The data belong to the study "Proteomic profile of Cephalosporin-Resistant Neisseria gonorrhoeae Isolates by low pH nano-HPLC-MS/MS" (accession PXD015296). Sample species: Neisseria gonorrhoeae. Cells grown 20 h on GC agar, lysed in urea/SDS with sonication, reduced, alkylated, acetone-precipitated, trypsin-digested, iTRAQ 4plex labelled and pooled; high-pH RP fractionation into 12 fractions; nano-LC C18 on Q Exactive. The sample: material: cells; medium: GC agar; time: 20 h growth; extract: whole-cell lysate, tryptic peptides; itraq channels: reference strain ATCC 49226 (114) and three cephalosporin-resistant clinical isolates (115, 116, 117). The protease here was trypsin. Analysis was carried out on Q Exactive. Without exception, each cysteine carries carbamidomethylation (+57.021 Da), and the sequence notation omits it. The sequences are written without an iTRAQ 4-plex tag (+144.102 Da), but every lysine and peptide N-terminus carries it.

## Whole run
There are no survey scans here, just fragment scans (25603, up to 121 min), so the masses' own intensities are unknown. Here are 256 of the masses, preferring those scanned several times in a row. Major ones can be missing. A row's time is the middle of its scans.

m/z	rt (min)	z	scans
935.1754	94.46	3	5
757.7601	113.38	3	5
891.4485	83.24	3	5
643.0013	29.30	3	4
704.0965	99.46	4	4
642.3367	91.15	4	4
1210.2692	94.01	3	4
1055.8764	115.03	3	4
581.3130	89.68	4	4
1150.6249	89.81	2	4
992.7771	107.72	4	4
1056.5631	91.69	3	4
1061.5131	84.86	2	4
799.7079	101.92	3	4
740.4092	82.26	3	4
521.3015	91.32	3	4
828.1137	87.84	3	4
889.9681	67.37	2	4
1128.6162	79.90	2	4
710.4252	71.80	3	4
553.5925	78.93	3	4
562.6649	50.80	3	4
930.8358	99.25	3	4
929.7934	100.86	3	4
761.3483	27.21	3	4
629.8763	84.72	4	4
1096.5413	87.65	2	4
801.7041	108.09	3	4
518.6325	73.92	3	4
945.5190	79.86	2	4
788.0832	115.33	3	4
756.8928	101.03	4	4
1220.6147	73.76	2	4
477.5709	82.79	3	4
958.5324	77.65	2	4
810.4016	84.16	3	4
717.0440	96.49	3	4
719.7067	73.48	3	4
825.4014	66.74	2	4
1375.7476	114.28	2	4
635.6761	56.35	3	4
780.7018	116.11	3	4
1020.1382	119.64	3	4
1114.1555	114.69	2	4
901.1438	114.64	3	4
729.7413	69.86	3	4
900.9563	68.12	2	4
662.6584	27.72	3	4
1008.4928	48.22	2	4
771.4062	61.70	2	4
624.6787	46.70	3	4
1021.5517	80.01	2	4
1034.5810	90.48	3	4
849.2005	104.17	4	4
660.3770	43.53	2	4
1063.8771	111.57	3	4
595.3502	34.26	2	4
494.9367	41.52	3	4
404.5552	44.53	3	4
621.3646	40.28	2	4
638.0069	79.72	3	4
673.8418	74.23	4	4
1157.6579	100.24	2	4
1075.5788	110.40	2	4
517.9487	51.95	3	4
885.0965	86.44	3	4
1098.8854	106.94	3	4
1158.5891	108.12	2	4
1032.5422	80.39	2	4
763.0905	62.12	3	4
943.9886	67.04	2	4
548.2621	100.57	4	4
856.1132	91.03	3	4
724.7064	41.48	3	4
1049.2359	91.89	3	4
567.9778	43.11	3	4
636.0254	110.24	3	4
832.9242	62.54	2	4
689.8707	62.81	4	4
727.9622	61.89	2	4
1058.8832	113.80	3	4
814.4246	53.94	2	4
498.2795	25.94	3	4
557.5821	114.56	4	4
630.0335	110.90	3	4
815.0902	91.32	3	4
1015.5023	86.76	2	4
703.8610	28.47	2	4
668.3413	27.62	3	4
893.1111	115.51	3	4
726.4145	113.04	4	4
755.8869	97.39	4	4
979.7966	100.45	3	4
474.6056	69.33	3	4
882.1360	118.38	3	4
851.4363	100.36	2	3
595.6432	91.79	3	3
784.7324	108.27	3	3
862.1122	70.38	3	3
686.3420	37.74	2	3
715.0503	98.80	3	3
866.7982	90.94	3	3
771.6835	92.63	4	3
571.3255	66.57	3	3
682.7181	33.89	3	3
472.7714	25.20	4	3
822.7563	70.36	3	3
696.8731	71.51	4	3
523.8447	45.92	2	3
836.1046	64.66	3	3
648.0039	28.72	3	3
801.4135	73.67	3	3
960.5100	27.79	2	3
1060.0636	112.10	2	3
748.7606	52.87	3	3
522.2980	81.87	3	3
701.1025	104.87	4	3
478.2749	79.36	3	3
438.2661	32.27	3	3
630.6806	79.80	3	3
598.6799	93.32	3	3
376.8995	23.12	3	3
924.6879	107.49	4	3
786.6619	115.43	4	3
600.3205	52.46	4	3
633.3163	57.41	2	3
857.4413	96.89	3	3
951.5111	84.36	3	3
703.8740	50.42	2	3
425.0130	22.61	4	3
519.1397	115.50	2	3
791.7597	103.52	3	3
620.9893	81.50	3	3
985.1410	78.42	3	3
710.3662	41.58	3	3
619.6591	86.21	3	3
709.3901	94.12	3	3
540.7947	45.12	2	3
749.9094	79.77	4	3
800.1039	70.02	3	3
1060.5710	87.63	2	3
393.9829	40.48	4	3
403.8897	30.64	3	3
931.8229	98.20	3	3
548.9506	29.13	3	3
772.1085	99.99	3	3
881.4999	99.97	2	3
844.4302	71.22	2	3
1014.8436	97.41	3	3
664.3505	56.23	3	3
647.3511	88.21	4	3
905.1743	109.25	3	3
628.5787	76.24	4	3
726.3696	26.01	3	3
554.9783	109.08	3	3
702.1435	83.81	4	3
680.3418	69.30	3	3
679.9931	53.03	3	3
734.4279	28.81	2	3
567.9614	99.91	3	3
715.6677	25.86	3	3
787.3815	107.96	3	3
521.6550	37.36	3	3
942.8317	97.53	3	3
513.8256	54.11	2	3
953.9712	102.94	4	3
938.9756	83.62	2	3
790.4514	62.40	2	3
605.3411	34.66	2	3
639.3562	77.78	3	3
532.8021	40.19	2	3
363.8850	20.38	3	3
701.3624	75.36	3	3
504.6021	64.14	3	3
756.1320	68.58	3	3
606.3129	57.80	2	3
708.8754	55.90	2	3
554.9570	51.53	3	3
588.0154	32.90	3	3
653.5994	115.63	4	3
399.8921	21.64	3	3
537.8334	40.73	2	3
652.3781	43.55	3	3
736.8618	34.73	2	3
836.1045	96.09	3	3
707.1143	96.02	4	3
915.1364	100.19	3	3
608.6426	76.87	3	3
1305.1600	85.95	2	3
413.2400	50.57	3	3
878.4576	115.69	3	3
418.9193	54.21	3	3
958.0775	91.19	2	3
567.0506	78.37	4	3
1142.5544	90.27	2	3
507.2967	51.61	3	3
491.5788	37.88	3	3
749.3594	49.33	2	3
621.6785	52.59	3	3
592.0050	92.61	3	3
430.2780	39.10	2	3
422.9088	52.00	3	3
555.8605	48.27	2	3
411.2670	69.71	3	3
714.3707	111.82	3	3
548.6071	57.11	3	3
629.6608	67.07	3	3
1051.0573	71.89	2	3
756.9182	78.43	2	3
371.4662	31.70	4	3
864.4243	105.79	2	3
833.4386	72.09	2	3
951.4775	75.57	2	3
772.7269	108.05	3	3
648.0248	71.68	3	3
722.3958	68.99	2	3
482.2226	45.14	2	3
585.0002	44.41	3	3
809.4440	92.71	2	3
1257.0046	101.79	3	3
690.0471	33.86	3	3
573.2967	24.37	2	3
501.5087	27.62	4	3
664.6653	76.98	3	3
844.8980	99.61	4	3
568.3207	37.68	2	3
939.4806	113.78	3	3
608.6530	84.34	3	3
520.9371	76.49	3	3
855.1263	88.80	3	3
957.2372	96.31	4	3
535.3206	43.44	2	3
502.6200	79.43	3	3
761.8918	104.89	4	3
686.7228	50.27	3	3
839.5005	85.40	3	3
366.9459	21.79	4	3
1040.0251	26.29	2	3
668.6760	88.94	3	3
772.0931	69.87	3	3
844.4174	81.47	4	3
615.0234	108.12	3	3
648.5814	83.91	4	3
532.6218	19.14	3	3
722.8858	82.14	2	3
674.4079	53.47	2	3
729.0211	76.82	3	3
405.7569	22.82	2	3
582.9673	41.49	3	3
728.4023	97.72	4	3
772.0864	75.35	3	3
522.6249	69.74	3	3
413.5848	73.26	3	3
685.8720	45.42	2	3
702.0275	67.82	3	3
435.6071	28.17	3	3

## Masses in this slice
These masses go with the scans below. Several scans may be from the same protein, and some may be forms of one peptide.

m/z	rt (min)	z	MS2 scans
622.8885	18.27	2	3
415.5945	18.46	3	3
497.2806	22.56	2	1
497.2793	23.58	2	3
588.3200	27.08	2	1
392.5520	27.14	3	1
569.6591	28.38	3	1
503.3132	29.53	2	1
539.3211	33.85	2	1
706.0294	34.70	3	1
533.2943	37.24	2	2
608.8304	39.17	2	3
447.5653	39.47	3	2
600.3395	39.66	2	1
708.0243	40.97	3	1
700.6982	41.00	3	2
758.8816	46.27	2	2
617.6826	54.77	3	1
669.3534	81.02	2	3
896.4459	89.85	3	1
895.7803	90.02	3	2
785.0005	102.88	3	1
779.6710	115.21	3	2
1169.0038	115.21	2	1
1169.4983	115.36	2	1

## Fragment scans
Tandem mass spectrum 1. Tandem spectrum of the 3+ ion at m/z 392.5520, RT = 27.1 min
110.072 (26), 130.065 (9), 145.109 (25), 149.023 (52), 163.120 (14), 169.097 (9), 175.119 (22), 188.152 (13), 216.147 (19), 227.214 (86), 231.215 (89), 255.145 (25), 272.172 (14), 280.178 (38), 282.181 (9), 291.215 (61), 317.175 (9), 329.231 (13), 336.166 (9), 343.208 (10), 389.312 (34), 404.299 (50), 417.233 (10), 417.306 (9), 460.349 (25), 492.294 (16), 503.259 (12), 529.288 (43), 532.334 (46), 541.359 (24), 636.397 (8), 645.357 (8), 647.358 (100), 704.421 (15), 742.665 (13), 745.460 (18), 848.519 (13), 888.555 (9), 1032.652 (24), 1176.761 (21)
Peak labels: tag ion at 145.109, y1 at 175.119, y2-17 at 255.145, y2 at 272.172, y3 at 343.208, a1 at 389.312, b1 at 417.306, y4 at 529.288, b2 at 532.334, b3 at 647.358
Ranking:
  KDDWAPR - very strong
From: Cytochrome (E8M63_06520, A0A1D3FBG3)

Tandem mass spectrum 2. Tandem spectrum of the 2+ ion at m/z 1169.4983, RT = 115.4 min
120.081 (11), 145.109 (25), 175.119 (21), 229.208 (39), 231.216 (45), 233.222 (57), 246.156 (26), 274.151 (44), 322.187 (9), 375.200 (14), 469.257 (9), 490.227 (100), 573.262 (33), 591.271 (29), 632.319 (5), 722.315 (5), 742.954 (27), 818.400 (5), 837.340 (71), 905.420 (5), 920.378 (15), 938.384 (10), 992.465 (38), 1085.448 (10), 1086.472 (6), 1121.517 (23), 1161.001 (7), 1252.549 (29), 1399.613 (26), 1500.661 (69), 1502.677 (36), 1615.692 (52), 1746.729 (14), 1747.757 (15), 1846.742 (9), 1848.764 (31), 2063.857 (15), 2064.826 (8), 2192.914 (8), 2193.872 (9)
Peak labels: imm F at 120.081, tag ion at 145.109, y1 at 175.119, a1 at 246.156, b1 at 274.151, y2 at 322.187, b2 at 375.200, y3 at 469.257, b3 at 490.227, b4-18 at 573.262, b4 at 591.271, y4 at 632.319, b5 at 722.315, y5 at 818.400, b6 at 837.340, y6 at 905.420, b7-18 at 920.378, b7 at 938.384, y7 at 992.465, b8 at 1085.448, y8 at 1121.517, y9 at 1252.549, y10 at 1399.613, y11 at 1500.661, y12 at 1615.692, y13 at 1746.729, y16 at 2063.857
Ranking:
  ETDTMDTFMESSWYFFR isolated at M+1 - very strong
From: Leucine--tRNA ligase (leuS, Q5FAJ3)

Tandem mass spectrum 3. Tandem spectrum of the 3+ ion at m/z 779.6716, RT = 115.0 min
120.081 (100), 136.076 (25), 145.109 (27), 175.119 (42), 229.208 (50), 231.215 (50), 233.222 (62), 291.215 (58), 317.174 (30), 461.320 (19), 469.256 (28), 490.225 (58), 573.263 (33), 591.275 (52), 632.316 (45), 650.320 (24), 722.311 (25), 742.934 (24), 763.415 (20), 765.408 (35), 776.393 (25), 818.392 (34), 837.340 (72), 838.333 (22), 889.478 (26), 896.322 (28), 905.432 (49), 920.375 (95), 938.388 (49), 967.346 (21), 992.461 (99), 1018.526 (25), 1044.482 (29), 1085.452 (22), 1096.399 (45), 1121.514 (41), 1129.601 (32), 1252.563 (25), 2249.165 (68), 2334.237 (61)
Peak labels: imm F at 120.081, imm Y at 136.076, tag ion at 145.109, y1 at 175.119, y3 at 469.256, b3 at 490.225, b4-18 at 573.263, b4 at 591.275, y4 at 632.316, b5 at 722.311, y5 at 818.392, b6 at 837.340, y6 at 905.432, b7-18 at 920.375, b7 at 938.388, y7 at 992.461, b8 at 1085.452, y8 at 1121.514, y9 at 1252.563
Ranking:
  ETDTMDTFMESSWYFFR - very strong
From: Leucine--tRNA ligase (leuS, Q5FAJ3)

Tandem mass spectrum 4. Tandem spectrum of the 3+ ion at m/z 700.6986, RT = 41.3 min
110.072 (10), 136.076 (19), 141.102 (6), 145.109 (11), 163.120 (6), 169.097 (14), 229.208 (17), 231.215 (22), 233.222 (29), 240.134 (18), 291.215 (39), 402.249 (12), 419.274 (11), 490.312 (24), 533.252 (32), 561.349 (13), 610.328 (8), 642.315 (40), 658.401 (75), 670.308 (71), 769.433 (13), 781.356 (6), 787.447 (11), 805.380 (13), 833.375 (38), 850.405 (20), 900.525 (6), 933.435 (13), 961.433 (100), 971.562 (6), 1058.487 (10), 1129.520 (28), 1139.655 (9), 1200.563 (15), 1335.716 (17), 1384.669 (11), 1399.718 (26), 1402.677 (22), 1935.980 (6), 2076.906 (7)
Peak labels: imm H at 110.072, imm Y at 136.076, internal PA-28 at 141.102, tag ion at 145.109, internal PA at 169.097, internal PAA at 240.134, y1 at 291.215, y2-17 at 402.249, y2 at 419.274, y3 at 490.312, b3 at 533.252, y4 at 561.349, a4 at 642.315, y5 at 658.401, b4 at 670.308, y6-18 at 769.433, y6 at 787.447, a5 at 805.380, b5 at 833.375, y7 at 900.525, a6 at 933.435, b6 at 961.433, y8 at 971.562, b7 at 1058.487, b8 at 1129.520, y10 at 1139.655, b9 at 1200.563
Ranking:
  MQEHYQPAAIEPAAQK - very strong
From: Leucine--tRNA ligase (leuS, Q5FAJ3)

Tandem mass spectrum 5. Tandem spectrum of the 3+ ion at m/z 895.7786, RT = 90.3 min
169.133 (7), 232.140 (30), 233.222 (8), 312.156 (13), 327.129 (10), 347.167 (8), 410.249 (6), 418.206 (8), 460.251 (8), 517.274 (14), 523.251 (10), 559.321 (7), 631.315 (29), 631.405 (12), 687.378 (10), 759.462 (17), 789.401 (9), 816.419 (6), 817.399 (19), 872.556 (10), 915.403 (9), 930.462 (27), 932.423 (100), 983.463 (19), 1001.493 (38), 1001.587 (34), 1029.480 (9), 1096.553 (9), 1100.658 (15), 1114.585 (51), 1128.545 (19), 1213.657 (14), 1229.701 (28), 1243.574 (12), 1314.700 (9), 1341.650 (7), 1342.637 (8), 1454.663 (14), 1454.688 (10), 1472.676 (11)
Peak labels: y2 at 232.140, internal DPV at 312.156, y3 at 347.167, b3 at 418.206, y4 at 460.251, b4 at 517.274, y5 at 559.321, b5 at 631.315, y6 at 687.378, a6 at 789.401, y7 at 816.419, b6 at 817.399, b7-17 at 915.403, y8 at 930.462, b7 at 932.423, y9 at 1001.493, b8 at 1029.480, y10 at 1114.585, b9 at 1128.545, y11 at 1213.657, b10 at 1243.574, y12 at 1314.700, b12-18 at 1454.663, b12 at 1472.676
Ranking:
  N[Deamidated]GTVNWDPVDQTVLANEQVIDGR - very strong
From: Leucine--tRNA ligase (leuS, Q5FAJ3)

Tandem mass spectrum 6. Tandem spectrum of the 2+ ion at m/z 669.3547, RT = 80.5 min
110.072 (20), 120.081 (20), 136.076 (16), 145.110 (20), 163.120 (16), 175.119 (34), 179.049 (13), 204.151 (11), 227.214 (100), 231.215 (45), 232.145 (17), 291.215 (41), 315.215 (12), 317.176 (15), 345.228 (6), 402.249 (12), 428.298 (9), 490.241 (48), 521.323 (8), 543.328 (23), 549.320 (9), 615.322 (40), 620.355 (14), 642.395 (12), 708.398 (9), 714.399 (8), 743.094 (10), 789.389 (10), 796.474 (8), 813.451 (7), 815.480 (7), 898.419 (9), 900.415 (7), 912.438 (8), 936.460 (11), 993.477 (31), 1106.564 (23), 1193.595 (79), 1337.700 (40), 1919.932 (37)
Peak labels: imm F at 120.081, tag ion at 145.110, y1 at 175.119, b1 at 232.145, b2 at 345.228, b3 at 402.249, y3 at 490.241, a4 at 521.323, b4 at 549.320, b5 at 620.355, y6 at 789.389, y7 at 936.460, y8 at 993.477, y9 at 1106.564, parent at 1337.700
Ranking:
  SLGFAIDWER - very strong
From: Leucine--tRNA ligase (leuS, Q5FAJ3)

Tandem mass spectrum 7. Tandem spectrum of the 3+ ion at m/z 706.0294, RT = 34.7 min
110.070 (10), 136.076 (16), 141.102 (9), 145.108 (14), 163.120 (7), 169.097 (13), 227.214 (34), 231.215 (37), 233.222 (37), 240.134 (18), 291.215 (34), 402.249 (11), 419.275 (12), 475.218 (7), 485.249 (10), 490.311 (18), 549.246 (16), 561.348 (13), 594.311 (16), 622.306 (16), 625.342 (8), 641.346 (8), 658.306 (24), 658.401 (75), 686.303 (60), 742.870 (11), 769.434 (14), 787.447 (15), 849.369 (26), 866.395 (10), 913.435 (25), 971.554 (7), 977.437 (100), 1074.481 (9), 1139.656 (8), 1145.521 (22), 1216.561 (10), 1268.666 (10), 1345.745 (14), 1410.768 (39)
Compared with scan 4, the neutral mass is about 15.99 Da heavier. Shared peaks include scan 4's y1, y2, y3, y4, y5, y6 and y10. Shifted by that mass: that scan's b3 to 549.246, b4 to 686.303, b5 to 849.369, b6 to 977.437, b7 to 1074.481.
Peak labels: imm H at 110.070, imm Y at 136.076, internal PA-28 at 141.102, tag ion at 145.108, internal PA at 169.097, internal PAA at 240.134, y1 at 291.215, y2-17 at 402.249, y2 at 419.275, b3-64 at 485.249, y3 at 490.311, b3 at 549.246, y4 at 561.348, b4-64 at 622.306, y5 at 658.401, b4 at 686.303, y6-18 at 769.434, y6 at 787.447, b5 at 849.369, b15(2+) at 913.435, b6 at 977.437, b7 at 1074.481, y10 at 1139.656, b8 at 1145.521, b9 at 1216.561
Ranking:
  M[Oxidation]QEHYQPAAIEPAAQK - very strong
From: Leucine--tRNA ligase (leuS, Q5FAJ3)

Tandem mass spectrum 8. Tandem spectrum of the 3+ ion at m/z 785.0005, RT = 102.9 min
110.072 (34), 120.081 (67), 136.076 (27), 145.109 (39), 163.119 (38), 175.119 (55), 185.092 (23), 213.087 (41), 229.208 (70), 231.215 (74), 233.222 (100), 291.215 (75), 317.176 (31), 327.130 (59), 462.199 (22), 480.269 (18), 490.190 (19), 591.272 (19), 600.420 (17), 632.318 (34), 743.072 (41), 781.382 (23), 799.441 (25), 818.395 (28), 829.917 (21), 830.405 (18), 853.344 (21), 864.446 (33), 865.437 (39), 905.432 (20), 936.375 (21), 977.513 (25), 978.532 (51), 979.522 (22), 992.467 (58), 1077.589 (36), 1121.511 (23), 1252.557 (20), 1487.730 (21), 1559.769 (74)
Against scan 3, this peptide measures about 15.99 Da heavier. Recurring here: that scan's b4, y1, y4, y5, y6, y7, y8 and y9. Moved by the same mass: that scan's b6 to 853.344.
Peak labels: imm F at 120.081, imm Y at 136.076, tag ion at 145.109, y1 at 175.119, b4 at 591.272, y4 at 632.318, y5 at 818.395, b6 at 853.344, y6 at 905.432, b7-18 at 936.375, y7 at 992.467, y8 at 1121.511, y9 at 1252.557
Ranking:
  ETDTM[Oxidation]DTFMESSWYFFR - very strong
From: Leucine--tRNA ligase (leuS, Q5FAJ3)

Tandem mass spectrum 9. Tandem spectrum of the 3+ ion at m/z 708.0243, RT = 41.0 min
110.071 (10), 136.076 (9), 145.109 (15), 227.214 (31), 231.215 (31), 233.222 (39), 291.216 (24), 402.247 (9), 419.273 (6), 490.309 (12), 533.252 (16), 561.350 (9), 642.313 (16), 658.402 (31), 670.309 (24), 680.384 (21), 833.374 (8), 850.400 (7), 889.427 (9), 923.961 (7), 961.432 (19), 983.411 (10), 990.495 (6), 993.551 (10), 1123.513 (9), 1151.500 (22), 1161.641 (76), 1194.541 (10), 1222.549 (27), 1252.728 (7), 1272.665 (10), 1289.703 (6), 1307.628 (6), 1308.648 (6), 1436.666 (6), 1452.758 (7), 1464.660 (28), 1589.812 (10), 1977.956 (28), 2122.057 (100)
Against scan 4, the neutral mass is about 21.98 Da heavier. The peaks in common include that scan's b4, b5, b6, y1, y2, y3, y4 and y5. Shifted by that mass: scan 4's y8 to 993.551, y10 to 1161.641.
Peak labels: imm H at 110.071, imm Y at 136.076, tag ion at 145.109, y1 at 291.216, y2-17 at 402.247, y2 at 419.273, y3 at 490.309, b3 at 533.252, y4 at 561.350, a4 at 642.313, y5 at 658.402, b4 at 670.309, b5 at 833.374, y15(2+) at 923.961, b6 at 961.432, y8 at 993.551, y10 at 1161.641, y11-17 at 1272.665, y11 at 1289.703, a11 at 1436.666, y12 at 1452.758, b11 at 1464.660, y13 at 1589.812, parent at 2122.057
Ranking:
  MQEHYQPAAIEPAAQK and a sodium ion in place of a proton (+21.982 Da), position not fixed by the fragments - strong
From: Leucine--tRNA ligase (leuS, Q5FAJ3)

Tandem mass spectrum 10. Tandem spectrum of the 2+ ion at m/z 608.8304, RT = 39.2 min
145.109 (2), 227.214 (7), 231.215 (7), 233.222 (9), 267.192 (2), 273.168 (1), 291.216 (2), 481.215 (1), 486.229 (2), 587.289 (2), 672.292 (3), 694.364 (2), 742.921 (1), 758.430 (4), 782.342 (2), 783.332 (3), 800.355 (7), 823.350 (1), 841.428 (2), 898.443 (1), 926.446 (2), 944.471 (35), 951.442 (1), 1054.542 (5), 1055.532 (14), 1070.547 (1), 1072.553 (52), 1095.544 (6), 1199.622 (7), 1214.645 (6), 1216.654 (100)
Peak labels: tag ion at 145.109, b1 at 273.168, y1 at 291.216, b3 at 481.215, b7 at 926.446, parent at 1216.654
Ranking:
  QGEQIFGK with a sodium ion in place of a proton (+21.982 Da); the site is not settled - very weak
From: Cytochrome (E8M63_06520, A0A1D3FBG3), if the peptide is right

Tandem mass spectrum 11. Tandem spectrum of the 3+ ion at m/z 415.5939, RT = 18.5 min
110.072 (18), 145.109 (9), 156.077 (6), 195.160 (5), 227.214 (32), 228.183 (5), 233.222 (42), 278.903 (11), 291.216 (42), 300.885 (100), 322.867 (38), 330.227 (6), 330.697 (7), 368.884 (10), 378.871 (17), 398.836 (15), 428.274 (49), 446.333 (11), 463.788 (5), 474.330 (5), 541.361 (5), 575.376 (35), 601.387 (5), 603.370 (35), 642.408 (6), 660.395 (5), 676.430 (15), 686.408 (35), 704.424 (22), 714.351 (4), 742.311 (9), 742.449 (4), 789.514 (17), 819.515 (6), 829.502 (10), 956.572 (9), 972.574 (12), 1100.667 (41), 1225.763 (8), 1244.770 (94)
Peak labels: imm H at 110.072, tag ion at 145.109, y1 at 291.216, y2 at 428.274, a2 at 446.333, b2 at 474.330, y3 at 541.361, a3 at 575.376, b3 at 603.370, y4 at 642.408, a4 at 676.430, b4-18 at 686.408, b4 at 704.424, parent at 1244.770
Ranking:
  GKETLHK - very strong
From: Cytochrome (E8M63_06520, A0A1D3FBG3)

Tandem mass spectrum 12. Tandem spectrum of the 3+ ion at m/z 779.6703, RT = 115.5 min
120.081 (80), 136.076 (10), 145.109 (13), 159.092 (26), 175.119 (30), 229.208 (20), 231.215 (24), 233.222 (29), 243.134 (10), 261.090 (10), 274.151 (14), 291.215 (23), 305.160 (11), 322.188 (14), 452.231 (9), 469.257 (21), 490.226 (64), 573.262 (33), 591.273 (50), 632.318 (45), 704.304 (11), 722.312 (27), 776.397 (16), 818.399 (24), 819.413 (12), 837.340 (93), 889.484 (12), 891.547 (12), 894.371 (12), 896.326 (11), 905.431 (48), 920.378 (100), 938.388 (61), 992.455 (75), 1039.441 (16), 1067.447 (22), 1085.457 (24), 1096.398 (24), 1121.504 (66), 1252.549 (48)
Same precursor as scan 3. The peaks in common include that scan's y1, y3, y4, y5, y6, y7, y8 and y9.
Peak labels: imm F at 120.081, imm Y at 136.076, tag ion at 145.109, imm W at 159.092, y1 at 175.119, internal ME at 261.090, b1 at 274.151, y2-17 at 305.160, y2 at 322.188, y3-17 at 452.231, y3 at 469.257, b3 at 490.226, b4-18 at 573.262, b4 at 591.273, y4 at 632.318, b5-18 at 704.304, b5 at 722.312, y5 at 818.399, b6 at 837.340, y6 at 905.431, b7-18 at 920.378, b7 at 938.388, y7 at 992.455, b8-18 at 1067.447, b8 at 1085.457, y8 at 1121.504, y9 at 1252.549
Ranking:
  ETDTMDTFMESSWYFFR - very strong
From: Leucine--tRNA ligase (leuS, Q5FAJ3)

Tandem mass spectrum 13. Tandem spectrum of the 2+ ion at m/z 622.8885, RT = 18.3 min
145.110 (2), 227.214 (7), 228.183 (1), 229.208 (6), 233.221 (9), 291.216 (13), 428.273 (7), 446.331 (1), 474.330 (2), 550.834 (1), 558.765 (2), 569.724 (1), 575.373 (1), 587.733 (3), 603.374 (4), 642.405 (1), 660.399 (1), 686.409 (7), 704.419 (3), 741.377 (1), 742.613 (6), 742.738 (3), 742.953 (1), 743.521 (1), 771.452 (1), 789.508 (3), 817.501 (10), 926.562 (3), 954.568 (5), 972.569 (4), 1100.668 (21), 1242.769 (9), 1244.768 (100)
The same neutral mass as scan 11, in a different charge state and at about the same time. Shared peaks include that scan's b2, b3, b4, y1, y2 and y4.
Peak labels: tag ion at 145.110, y1 at 291.216, y2 at 428.273, a2 at 446.331, b2 at 474.330, a3 at 575.373, b3 at 603.374, y4 at 642.405, b4-18 at 686.409, b4 at 704.419, y5 at 771.452, a5 at 789.508, b5 at 817.501, a6 at 926.562, b6 at 954.568, parent at 1244.768
Ranking:
  GKETLHK - very strong
From: Cytochrome (E8M63_06520, A0A1D3FBG3)

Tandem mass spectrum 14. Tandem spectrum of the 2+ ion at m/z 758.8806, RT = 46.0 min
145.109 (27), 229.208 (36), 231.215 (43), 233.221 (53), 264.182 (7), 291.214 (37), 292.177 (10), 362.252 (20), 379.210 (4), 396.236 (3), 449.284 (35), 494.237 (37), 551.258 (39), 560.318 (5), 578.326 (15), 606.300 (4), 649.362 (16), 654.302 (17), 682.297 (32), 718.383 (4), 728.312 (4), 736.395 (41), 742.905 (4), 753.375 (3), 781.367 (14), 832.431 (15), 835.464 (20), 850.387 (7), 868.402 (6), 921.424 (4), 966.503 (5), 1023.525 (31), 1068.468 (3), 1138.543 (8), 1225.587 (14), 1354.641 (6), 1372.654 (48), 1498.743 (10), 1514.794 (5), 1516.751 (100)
Peak labels: tag ion at 145.109, a1 at 264.182, y1 at 291.214, b1 at 292.177, y2 at 362.252, b2 at 379.210, y3 at 449.284, b3 at 494.237, b4 at 551.258, y4-18 at 560.318, y4 at 578.326, y5 at 649.362, a5 at 654.302, b5 at 682.297, y6-18 at 718.383, y6 at 736.395, a6 at 753.375, b6 at 781.367, y7 at 835.464, b7-18 at 850.387, b7 at 868.402, b8-18 at 921.424, y8 at 966.503, y9 at 1023.525, y10 at 1138.543, y11 at 1225.587, parent at 1516.751
Ranking:
  FSDGMVSAESAK - very strong
From: Leucine--tRNA ligase (leuS, Q5FAJ3)

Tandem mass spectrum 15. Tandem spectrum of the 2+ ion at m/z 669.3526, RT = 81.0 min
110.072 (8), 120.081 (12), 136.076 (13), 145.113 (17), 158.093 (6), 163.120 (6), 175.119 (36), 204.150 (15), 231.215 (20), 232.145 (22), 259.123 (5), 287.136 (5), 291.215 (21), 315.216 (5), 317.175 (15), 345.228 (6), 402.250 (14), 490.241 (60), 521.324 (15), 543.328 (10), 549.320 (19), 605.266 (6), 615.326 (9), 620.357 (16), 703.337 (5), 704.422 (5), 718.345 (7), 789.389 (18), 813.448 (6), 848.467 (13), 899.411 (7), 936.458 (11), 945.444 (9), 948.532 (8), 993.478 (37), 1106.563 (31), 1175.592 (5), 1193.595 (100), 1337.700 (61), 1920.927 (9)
The same precursor as scan 6. The peaks in common include that scan's b4, b5, y1, y3, y6, y7, y8 and y9.
Peak labels: imm F at 120.081, y1-17 at 158.093, y1 at 175.119, a1 at 204.150, b1 at 232.145, y2-17 at 287.136, b2 at 345.228, b3 at 402.250, y3 at 490.241, a4 at 521.324, b4 at 549.320, y4 at 605.266, b5 at 620.357, y5 at 718.345, y6 at 789.389, b7 at 848.467, y7 at 936.458, y8 at 993.478, y9 at 1106.563, parent at 1337.700
Ranking:
  SLGFAIDWER - very strong
From: Leucine--tRNA ligase (leuS, Q5FAJ3)

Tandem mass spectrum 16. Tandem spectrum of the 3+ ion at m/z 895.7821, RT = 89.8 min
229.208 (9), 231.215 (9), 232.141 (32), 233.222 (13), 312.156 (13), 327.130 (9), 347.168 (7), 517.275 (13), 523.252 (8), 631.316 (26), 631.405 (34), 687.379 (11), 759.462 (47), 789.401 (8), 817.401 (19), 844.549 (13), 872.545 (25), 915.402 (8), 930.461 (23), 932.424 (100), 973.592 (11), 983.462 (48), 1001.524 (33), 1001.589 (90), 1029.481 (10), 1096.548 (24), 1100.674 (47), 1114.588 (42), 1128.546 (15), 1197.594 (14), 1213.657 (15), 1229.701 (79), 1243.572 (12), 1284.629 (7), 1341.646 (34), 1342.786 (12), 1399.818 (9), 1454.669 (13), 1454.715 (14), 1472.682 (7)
The same precursor as scan 5. The peaks in common include scan 5's b10, b12, y2, y3, y6, y8, y10 and y11.
Peak labels: y2 at 232.141, internal DPV at 312.156, y3 at 347.168, b4 at 517.275, b5 at 631.316, y6 at 687.379, a6 at 789.401, b6 at 817.401, b7-17 at 915.402, y8 at 930.461, b7 at 932.424, b8 at 1029.481, y10 at 1114.588, b9 at 1128.546, y11 at 1213.657, b10 at 1243.572, b12-18 at 1454.669, b12 at 1472.682
Ranking:
  N[Deamidated]GTVNWDPVDQTVLANEQVIDGR - strong
From: Leucine--tRNA ligase (leuS, Q5FAJ3)

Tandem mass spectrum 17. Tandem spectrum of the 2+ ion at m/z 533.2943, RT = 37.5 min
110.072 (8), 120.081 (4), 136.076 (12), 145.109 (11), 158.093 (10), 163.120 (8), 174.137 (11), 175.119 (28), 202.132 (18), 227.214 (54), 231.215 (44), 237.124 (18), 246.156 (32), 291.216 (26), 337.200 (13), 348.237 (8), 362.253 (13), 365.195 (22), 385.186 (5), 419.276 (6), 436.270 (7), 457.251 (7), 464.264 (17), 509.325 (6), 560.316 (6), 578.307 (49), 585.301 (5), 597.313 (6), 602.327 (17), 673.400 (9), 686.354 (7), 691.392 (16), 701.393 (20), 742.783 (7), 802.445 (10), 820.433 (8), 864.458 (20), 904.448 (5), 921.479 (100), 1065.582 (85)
Peak labels: imm Y at 136.076, tag ion at 145.109, y1-17 at 158.093, a1 at 174.137, y1 at 175.119, b1 at 202.132, y2 at 246.156, a2 at 337.200, b2 at 365.195, a3 at 436.270, b3 at 464.264, b4 at 578.307, y5-17 at 585.301, y5 at 602.327, b5 at 691.392, y6 at 701.393, b6 at 820.433, y7 at 864.458, parent at 1065.582
Ranking:
  GYVNIEAR - very strong
From: Uncharacterized protein conserved in bacteria (WHOF_00220C, A0AB74EBU8)

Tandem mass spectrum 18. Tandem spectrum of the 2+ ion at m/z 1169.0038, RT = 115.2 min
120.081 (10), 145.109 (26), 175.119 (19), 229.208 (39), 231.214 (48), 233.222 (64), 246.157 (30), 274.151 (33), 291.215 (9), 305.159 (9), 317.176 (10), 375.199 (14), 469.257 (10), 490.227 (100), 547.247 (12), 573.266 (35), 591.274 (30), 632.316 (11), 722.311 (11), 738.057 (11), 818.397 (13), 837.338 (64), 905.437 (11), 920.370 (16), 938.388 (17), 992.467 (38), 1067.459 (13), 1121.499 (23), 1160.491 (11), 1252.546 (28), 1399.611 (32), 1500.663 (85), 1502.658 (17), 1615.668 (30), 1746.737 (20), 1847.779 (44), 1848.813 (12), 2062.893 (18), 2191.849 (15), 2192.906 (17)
Same neutral mass as scan 3, at another charge and at about the same time. The peaks in common include scan 3's y1, y3, y4, y5, y6, y7, y8 and y9.
Peak labels: imm F at 120.081, tag ion at 145.109, y1 at 175.119, a1 at 246.157, b1 at 274.151, y2-17 at 305.159, b2 at 375.199, y3 at 469.257, b3 at 490.227, b4-18 at 573.266, b4 at 591.274, y4 at 632.316, b5 at 722.311, y5 at 818.397, b6 at 837.338, y6 at 905.437, b7-18 at 920.370, b7 at 938.388, y7 at 992.467, b8-18 at 1067.459, y8 at 1121.499, parent-17(2+) at 1160.491, y9 at 1252.546, y10 at 1399.611, y11 at 1500.663, y12 at 1615.668, y13 at 1746.737, y14 at 1847.779
Ranking:
  ETDTMDTFMESSWYFFR - very strong
From: Leucine--tRNA ligase (leuS, Q5FAJ3)

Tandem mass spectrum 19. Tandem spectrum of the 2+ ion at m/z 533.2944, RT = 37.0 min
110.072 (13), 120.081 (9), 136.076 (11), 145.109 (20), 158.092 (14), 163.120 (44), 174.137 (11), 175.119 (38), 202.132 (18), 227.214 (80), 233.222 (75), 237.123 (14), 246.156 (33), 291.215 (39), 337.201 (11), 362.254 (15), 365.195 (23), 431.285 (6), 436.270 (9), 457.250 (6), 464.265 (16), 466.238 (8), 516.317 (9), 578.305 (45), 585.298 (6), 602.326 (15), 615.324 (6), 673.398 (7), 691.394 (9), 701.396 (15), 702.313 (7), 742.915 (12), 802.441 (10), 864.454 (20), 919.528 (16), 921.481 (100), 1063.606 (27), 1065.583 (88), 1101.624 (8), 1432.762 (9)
Same precursor as scan 17. Shared peaks include that scan's b3, b4, b5, y1, y2, y5, y6 and y7.
Peak labels: imm Y at 136.076, tag ion at 145.109, y1-17 at 158.092, a1 at 174.137, y1 at 175.119, b1 at 202.132, y2 at 246.156, a2 at 337.201, b2 at 365.195, a3 at 436.270, b3 at 464.265, b4 at 578.305, y5-17 at 585.298, y5 at 602.326, b5 at 691.394, y6 at 701.396, y7 at 864.454, parent at 1065.583
Ranking:
  GYVNIEAR - very strong
From: Uncharacterized protein conserved in bacteria (WHOF_00220C, A0AB74EBU8)

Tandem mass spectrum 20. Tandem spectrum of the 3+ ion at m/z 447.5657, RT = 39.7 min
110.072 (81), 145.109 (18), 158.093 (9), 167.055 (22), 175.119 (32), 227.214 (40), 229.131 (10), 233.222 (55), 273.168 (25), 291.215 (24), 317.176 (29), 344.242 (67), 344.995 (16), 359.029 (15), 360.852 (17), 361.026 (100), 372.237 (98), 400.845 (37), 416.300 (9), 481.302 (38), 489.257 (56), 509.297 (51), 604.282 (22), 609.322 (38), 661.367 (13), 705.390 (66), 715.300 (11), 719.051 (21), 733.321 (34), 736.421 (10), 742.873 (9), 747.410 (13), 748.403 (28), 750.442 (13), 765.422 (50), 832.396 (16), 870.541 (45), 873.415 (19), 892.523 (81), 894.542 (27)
Peak labels: none
Ranking: unidentified

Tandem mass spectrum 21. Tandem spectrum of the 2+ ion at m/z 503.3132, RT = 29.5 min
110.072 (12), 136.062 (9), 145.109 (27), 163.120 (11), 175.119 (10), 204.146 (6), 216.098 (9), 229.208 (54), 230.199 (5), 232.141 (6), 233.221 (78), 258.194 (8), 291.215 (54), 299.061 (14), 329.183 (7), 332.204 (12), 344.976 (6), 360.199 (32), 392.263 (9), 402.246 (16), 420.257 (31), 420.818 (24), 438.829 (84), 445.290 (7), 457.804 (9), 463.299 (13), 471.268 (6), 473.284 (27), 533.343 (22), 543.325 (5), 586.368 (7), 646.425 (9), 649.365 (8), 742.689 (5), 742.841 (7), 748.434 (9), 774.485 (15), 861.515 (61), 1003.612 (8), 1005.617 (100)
Peak labels: tag ion at 145.109, a1 at 204.146, b1 at 232.141, y1 at 291.215, a3 at 332.204, b3 at 360.199, y2-18 at 402.246, y2 at 420.257, a4 at 445.290, b4 at 473.284, y3 at 533.343, b5 at 586.368, y4 at 646.425, y6 at 774.485, parent at 1005.617
Ranking:
  SGALIEK - very strong
From: Leucine--tRNA ligase (leuS, Q5FAJ3)

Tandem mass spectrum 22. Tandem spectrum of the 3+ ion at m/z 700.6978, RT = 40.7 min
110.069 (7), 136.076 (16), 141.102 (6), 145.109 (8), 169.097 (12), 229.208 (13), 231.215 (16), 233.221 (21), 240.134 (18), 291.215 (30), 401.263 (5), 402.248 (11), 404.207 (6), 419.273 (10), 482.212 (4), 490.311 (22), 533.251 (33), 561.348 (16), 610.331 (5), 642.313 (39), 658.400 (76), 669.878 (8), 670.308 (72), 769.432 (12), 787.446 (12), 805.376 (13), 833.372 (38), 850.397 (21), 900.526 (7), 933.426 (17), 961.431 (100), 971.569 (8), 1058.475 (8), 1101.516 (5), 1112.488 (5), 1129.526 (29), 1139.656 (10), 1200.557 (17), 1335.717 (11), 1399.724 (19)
Same precursor as scan 4. Recurring here: that scan's y2, y3, y4, y5, y6, y7, y8 and y10.
Peak labels: imm Y at 136.076, internal PA-28 at 141.102, tag ion at 145.109, internal PA at 169.097, internal PAA at 240.134, y1 at 291.215, y2-18 at 401.263, y2-17 at 402.248, b2 at 404.207, y2 at 419.273, y3 at 490.311, b3 at 533.251, y4 at 561.348, a4 at 642.313, y5 at 658.400, b4 at 670.308, y6-18 at 769.432, y6 at 787.446, a5 at 805.376, b5 at 833.372, y7 at 900.526, b6 at 961.431, y8 at 971.569, b7 at 1058.475, b8-17 at 1112.488, b8 at 1129.526, y10 at 1139.656, b9 at 1200.557
Ranking:
  MQEHYQPAAIEPAAQK - very strong
From: Leucine--tRNA ligase (leuS, Q5FAJ3)

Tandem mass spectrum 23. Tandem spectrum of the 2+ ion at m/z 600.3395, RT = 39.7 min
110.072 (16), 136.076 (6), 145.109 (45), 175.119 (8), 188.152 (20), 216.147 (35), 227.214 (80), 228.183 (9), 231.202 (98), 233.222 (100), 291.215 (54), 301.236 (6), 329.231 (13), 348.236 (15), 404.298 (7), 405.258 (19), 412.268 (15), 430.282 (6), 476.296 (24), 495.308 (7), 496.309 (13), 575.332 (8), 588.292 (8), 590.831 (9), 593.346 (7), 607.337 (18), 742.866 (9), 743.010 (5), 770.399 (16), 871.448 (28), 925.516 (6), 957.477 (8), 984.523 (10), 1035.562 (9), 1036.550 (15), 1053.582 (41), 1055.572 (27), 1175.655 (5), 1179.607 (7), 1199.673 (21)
Peak labels: imm Y at 136.076, tag ion at 145.109, a1 at 188.152, b1 at 216.147, y1 at 291.215, a2 at 301.236, b2 at 329.231, y2 at 405.258, b3-18 at 412.268, b3 at 430.282, y3 at 476.296, b4-18 at 575.332, b4 at 593.346, y4 at 607.337, y5 at 770.399, y6 at 871.448, parent at 1199.673
Ranking:
  AITYMANK - very strong
From: Cytochrome (E8M63_06520, A0A1D3FBG3)

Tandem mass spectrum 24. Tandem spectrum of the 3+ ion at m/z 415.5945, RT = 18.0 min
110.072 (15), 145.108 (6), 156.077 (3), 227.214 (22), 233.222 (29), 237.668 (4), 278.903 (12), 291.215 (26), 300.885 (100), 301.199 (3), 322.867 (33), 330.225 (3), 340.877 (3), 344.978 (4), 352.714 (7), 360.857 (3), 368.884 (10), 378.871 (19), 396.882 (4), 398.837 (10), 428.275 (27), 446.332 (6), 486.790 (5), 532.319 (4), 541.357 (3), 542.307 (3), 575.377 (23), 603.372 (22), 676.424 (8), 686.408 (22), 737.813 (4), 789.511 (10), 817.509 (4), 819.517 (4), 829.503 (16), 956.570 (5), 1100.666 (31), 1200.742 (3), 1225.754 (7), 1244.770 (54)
Same neutral mass as scan 13, at another charge and at about the same time. Shared peaks include that scan's b3, b5, y1 and y2.
Peak labels: imm H at 110.072, tag ion at 145.108, b2(2+) at 237.668, y1 at 291.215, b4(2+) at 352.714, y2 at 428.275, a2 at 446.332, y3 at 541.357, a3 at 575.377, b3 at 603.372, b4-18 at 686.408, a5 at 789.511, b5 at 817.509, parent at 1244.770
Ranking:
  GKETLHK - very strong
From: Cytochrome (E8M63_06520, A0A1D3FBG3)

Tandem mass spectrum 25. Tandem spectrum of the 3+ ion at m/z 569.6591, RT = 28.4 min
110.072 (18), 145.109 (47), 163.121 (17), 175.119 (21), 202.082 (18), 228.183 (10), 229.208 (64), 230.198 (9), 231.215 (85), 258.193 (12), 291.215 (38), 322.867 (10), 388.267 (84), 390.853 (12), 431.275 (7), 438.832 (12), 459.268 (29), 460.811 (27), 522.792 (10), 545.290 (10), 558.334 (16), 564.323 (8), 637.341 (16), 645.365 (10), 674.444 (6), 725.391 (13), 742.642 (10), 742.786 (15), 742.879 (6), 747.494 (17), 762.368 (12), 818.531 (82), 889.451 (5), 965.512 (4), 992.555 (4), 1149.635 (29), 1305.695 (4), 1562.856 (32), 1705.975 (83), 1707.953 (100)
Peak labels: tag ion at 145.109, a1 at 230.198, b1 at 258.193, y1 at 291.215, y2 at 388.267, a3 at 431.275, b3 at 459.268, b4 at 558.334, b5 at 645.365, y11(2+) at 725.391, y4 at 747.494, y5 at 818.531, y8 at 1149.635
Ranking:
  ISNVSEDASKPK - very strong
From: Leucine--tRNA ligase (leuS, Q5FAJ3)

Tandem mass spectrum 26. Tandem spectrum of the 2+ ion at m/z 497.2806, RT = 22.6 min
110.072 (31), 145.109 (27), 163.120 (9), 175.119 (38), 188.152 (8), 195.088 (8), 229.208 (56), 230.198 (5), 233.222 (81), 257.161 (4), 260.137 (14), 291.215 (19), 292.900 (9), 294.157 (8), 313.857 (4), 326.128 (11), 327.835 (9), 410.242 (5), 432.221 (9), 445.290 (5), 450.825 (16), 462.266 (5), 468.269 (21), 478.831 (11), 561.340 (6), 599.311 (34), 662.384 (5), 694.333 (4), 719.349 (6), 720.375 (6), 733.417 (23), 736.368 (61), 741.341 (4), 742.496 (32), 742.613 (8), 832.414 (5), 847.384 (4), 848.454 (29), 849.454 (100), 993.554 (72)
Peak labels: imm H at 110.072, tag ion at 145.109, y1 at 175.119, a1 at 230.198, y2-17 at 257.161, internal GHV at 294.157, internal HMG at 326.128, y4 at 468.269, y5 at 599.311, y6-17 at 719.349, b5 at 720.375, y6 at 736.368, parent at 993.554
Ranking:
  LHMGHVR - very strong
From: Leucine--tRNA ligase (leuS, Q5FAJ3)
Apparently also in the isolation window: DATVTSVR [z=2] - b3 at 432.221, y4 at 462.266, y5 at 561.340, y6 at 662.384, y7 at 733.417

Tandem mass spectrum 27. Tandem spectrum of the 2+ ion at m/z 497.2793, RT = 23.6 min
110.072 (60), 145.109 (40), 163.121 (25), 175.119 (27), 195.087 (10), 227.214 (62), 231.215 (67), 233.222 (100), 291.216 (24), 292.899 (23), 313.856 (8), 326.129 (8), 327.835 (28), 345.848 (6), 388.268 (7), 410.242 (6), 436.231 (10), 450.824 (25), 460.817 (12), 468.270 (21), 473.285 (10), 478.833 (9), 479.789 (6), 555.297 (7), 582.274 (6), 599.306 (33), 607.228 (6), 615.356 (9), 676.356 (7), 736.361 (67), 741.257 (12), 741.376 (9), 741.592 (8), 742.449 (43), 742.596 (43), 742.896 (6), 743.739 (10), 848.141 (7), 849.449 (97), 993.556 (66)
Same precursor as scan 26. Recurring here: that scan's y1, y4, y5 and y6.
Peak labels: imm H at 110.072, tag ion at 145.109, y1 at 175.119, internal HMG at 326.129, y4 at 468.270, y5-17 at 582.274, y5 at 599.306, y6 at 736.361, parent at 993.556
Ranking:
  LHMGHVR - very strong
From: Leucine--tRNA ligase (leuS, Q5FAJ3)

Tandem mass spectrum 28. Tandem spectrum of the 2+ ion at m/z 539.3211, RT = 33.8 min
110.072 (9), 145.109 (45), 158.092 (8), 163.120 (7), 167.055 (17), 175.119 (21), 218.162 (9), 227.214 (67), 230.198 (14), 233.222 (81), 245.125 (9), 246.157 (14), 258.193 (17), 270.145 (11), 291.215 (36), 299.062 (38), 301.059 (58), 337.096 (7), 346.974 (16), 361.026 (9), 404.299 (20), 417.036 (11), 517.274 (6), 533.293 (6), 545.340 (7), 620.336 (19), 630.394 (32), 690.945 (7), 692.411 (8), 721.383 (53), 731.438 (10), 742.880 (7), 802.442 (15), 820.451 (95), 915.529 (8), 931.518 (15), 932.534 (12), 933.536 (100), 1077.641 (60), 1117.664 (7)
Peak labels: tag ion at 145.109, y1-17 at 158.092, y1 at 175.119, a1 at 230.198, y2-17 at 245.125, b1 at 258.193, b4 at 545.340, y6 at 620.336, y7 at 721.383, y8-18 at 802.442, y8 at 820.451, parent at 1077.641
Ranking:
  IVTSVTASR - very strong
From: GTP cyclohydrolase 1 type 2 homolog (WHOF_01004, A0AB74ECK3)

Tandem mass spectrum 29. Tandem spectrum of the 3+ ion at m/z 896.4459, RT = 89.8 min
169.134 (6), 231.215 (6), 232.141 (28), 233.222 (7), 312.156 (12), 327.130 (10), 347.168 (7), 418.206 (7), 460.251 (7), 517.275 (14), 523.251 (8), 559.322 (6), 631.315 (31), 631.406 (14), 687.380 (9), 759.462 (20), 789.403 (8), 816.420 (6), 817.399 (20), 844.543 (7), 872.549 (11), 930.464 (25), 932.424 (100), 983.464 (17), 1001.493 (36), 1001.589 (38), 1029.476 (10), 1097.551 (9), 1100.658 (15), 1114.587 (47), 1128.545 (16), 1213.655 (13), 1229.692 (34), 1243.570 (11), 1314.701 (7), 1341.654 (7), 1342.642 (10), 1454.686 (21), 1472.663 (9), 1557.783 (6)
Peak labels: y2 at 232.141, internal DPV at 312.156, y3 at 347.168, b3 at 418.206, y4 at 460.251, b4 at 517.275, y5 at 559.322, b5 at 631.315, y6 at 687.380, a6 at 789.403, y7 at 816.420, b6 at 817.399, y8 at 930.464, b7 at 932.424, y9 at 1001.493, b8 at 1029.476, y10-17 at 1097.551, y10 at 1114.587, b9 at 1128.545, y11 at 1213.655, b10 at 1243.570, y12 at 1314.701, y14 at 1557.783
Ranking:
  N[Deamidated]GTVNWDPVDQTVLANEQVIDGR isolated at M+2 - strong
From: Leucine--tRNA ligase (leuS, Q5FAJ3)

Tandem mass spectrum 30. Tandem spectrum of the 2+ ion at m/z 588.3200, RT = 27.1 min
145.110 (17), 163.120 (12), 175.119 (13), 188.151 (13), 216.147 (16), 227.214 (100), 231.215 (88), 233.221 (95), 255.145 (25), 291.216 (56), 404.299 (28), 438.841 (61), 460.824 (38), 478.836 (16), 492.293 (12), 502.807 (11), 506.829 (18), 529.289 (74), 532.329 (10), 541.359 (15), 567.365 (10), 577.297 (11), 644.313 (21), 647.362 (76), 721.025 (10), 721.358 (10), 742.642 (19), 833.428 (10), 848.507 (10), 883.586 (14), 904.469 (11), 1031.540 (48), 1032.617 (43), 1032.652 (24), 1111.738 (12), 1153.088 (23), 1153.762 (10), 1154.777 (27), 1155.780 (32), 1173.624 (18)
Same neutral mass as scan 1, in a different charge state and at about the same time. Shared peaks include scan 1's b2, b3, y1 and y4.
Peak labels: tag ion at 145.110, y1 at 175.119, y2-17 at 255.145, y4 at 529.289, b2 at 532.329, y5 at 644.313, b3 at 647.362, b4 at 833.428, b5 at 904.469
Ranking:
  KDDWAPR - strong
From: Cytochrome (E8M63_06520, A0A1D3FBG3)

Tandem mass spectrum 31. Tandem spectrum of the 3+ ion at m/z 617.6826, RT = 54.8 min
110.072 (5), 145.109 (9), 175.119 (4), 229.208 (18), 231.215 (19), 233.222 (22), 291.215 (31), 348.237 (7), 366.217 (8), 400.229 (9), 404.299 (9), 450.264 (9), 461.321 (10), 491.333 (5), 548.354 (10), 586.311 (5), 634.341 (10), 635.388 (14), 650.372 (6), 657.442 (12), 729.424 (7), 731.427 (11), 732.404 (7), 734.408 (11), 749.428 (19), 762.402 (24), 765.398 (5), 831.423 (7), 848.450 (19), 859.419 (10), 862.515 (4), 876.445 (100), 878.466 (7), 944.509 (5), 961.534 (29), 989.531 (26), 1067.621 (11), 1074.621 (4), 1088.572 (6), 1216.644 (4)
Peak labels: tag ion at 145.109, y1 at 291.215, y6-18(2+) at 366.217, y2 at 404.299, y3 at 491.333, y4 at 548.354, b4 at 634.341, y5 at 635.388, y6-18 at 731.427, y6-17 at 732.404, a5 at 734.408, y6 at 749.428, b5 at 762.402, a6 at 848.450, b6-17 at 859.419, y7 at 862.515, b6 at 876.445, a7 at 961.534, b7 at 989.531, b9 at 1216.644
Ranking:
  RFGEQNLLNSGSLK - very strong
From: GTP cyclohydrolase 1 type 2 homolog (WHOF_01004, A0AB74ECK3)

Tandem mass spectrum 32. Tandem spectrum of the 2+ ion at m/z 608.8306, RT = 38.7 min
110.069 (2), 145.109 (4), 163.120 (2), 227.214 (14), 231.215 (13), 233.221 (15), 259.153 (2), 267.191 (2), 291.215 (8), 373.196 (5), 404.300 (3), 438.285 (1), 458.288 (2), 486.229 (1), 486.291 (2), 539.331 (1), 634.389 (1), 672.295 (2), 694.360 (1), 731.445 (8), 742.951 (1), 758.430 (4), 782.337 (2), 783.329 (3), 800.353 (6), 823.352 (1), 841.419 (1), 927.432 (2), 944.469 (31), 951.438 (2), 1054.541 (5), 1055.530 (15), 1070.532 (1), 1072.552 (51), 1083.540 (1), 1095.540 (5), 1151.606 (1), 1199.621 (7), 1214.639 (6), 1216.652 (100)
Peak labels: none
Ranking: no reliable match

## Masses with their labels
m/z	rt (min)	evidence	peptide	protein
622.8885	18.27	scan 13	GKETLHK	Cytochrome (A0A1D3FBG3)
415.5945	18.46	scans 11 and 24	GKETLHK	Cytochrome (A0A1D3FBG3)
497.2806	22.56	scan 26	LHMGHVR	leuS
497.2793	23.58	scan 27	LHMGHVR	leuS
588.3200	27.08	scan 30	KDDWAPR	Cytochrome (A0A1D3FBG3)
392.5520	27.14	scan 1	KDDWAPR	Cytochrome (A0A1D3FBG3)
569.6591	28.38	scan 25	ISNVSEDASKPK	leuS
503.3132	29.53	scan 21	SGALIEK	leuS
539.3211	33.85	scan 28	IVTSVTASR	GTP cyclohydrolase 1 type 2 homolog (A0AB74ECK3)
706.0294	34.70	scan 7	M[Oxidation]QEHYQPAAIEPAAQK	leuS
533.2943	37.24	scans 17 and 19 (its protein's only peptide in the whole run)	GYVNIEAR	Uncharacterized protein conserved in bacteria (A0AB74EBU8) (rests on one peptide)
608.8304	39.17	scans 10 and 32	QGEQIFGK and a sodium ion in place of a proton (+21.982 Da), position not fixed by the fragments (only a guess)	Cytochrome (A0A1D3FBG3), if the peptide is right
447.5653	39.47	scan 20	not assigned	-
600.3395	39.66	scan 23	AITYMANK	Cytochrome (A0A1D3FBG3)
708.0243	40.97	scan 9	MQEHYQPAAIEPAAQK with a sodium ion in place of a proton (+21.982 Da) (unlocalised)	leuS
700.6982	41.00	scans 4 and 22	MQEHYQPAAIEPAAQK	leuS
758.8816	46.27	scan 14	FSDGMVSAESAK	leuS
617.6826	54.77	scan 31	RFGEQNLLNSGSLK	GTP cyclohydrolase 1 type 2 homolog (A0AB74ECK3)
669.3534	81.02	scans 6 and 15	SLGFAIDWER	leuS
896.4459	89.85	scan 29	N[Deamidated]GTVNWDPVDQTVLANEQVIDGR isolated at M+2	leuS
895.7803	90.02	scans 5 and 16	N[Deamidated]GTVNWDPVDQTVLANEQVIDGR	leuS
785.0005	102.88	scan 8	ETDTM[Oxidation]DTFMESSWYFFR	leuS
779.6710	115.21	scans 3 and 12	ETDTMDTFMESSWYFFR	leuS
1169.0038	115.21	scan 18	ETDTMDTFMESSWYFFR	leuS
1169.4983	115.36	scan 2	ETDTMDTFMESSWYFFR isolated at M+1	leuS

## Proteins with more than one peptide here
- Scans 1, 11, 13, 23, 24 and 30: 3 peptides of Cytochrome (E8M63_06520, A0A1D3FBG3). These scans cover residues 143-150, 225-231 and 235-241 of its 279 residues. Scan 10 may belong here too.
- Scans 2, 3, 4, 5, 6, 7, 8, 9, 12, 14, 15, 16, 18, 21, 22, 25, 26, 27 and 29: 8 peptides of Leucine--tRNA ligase (leuS, Q5FAJ3). These scans cover residues 1-16, 23-34, 48-54, 114-123, 153-175, 179-185, 500-516 and 522-533 of its 876 residues.
- Scans 28 and 31: 2 peptides of GTP cyclohydrolase 1 type 2 homolog (WHOF_01004, A0AB74ECK3). These scans cover residues 39-47 and 124-137 of its 249 residues.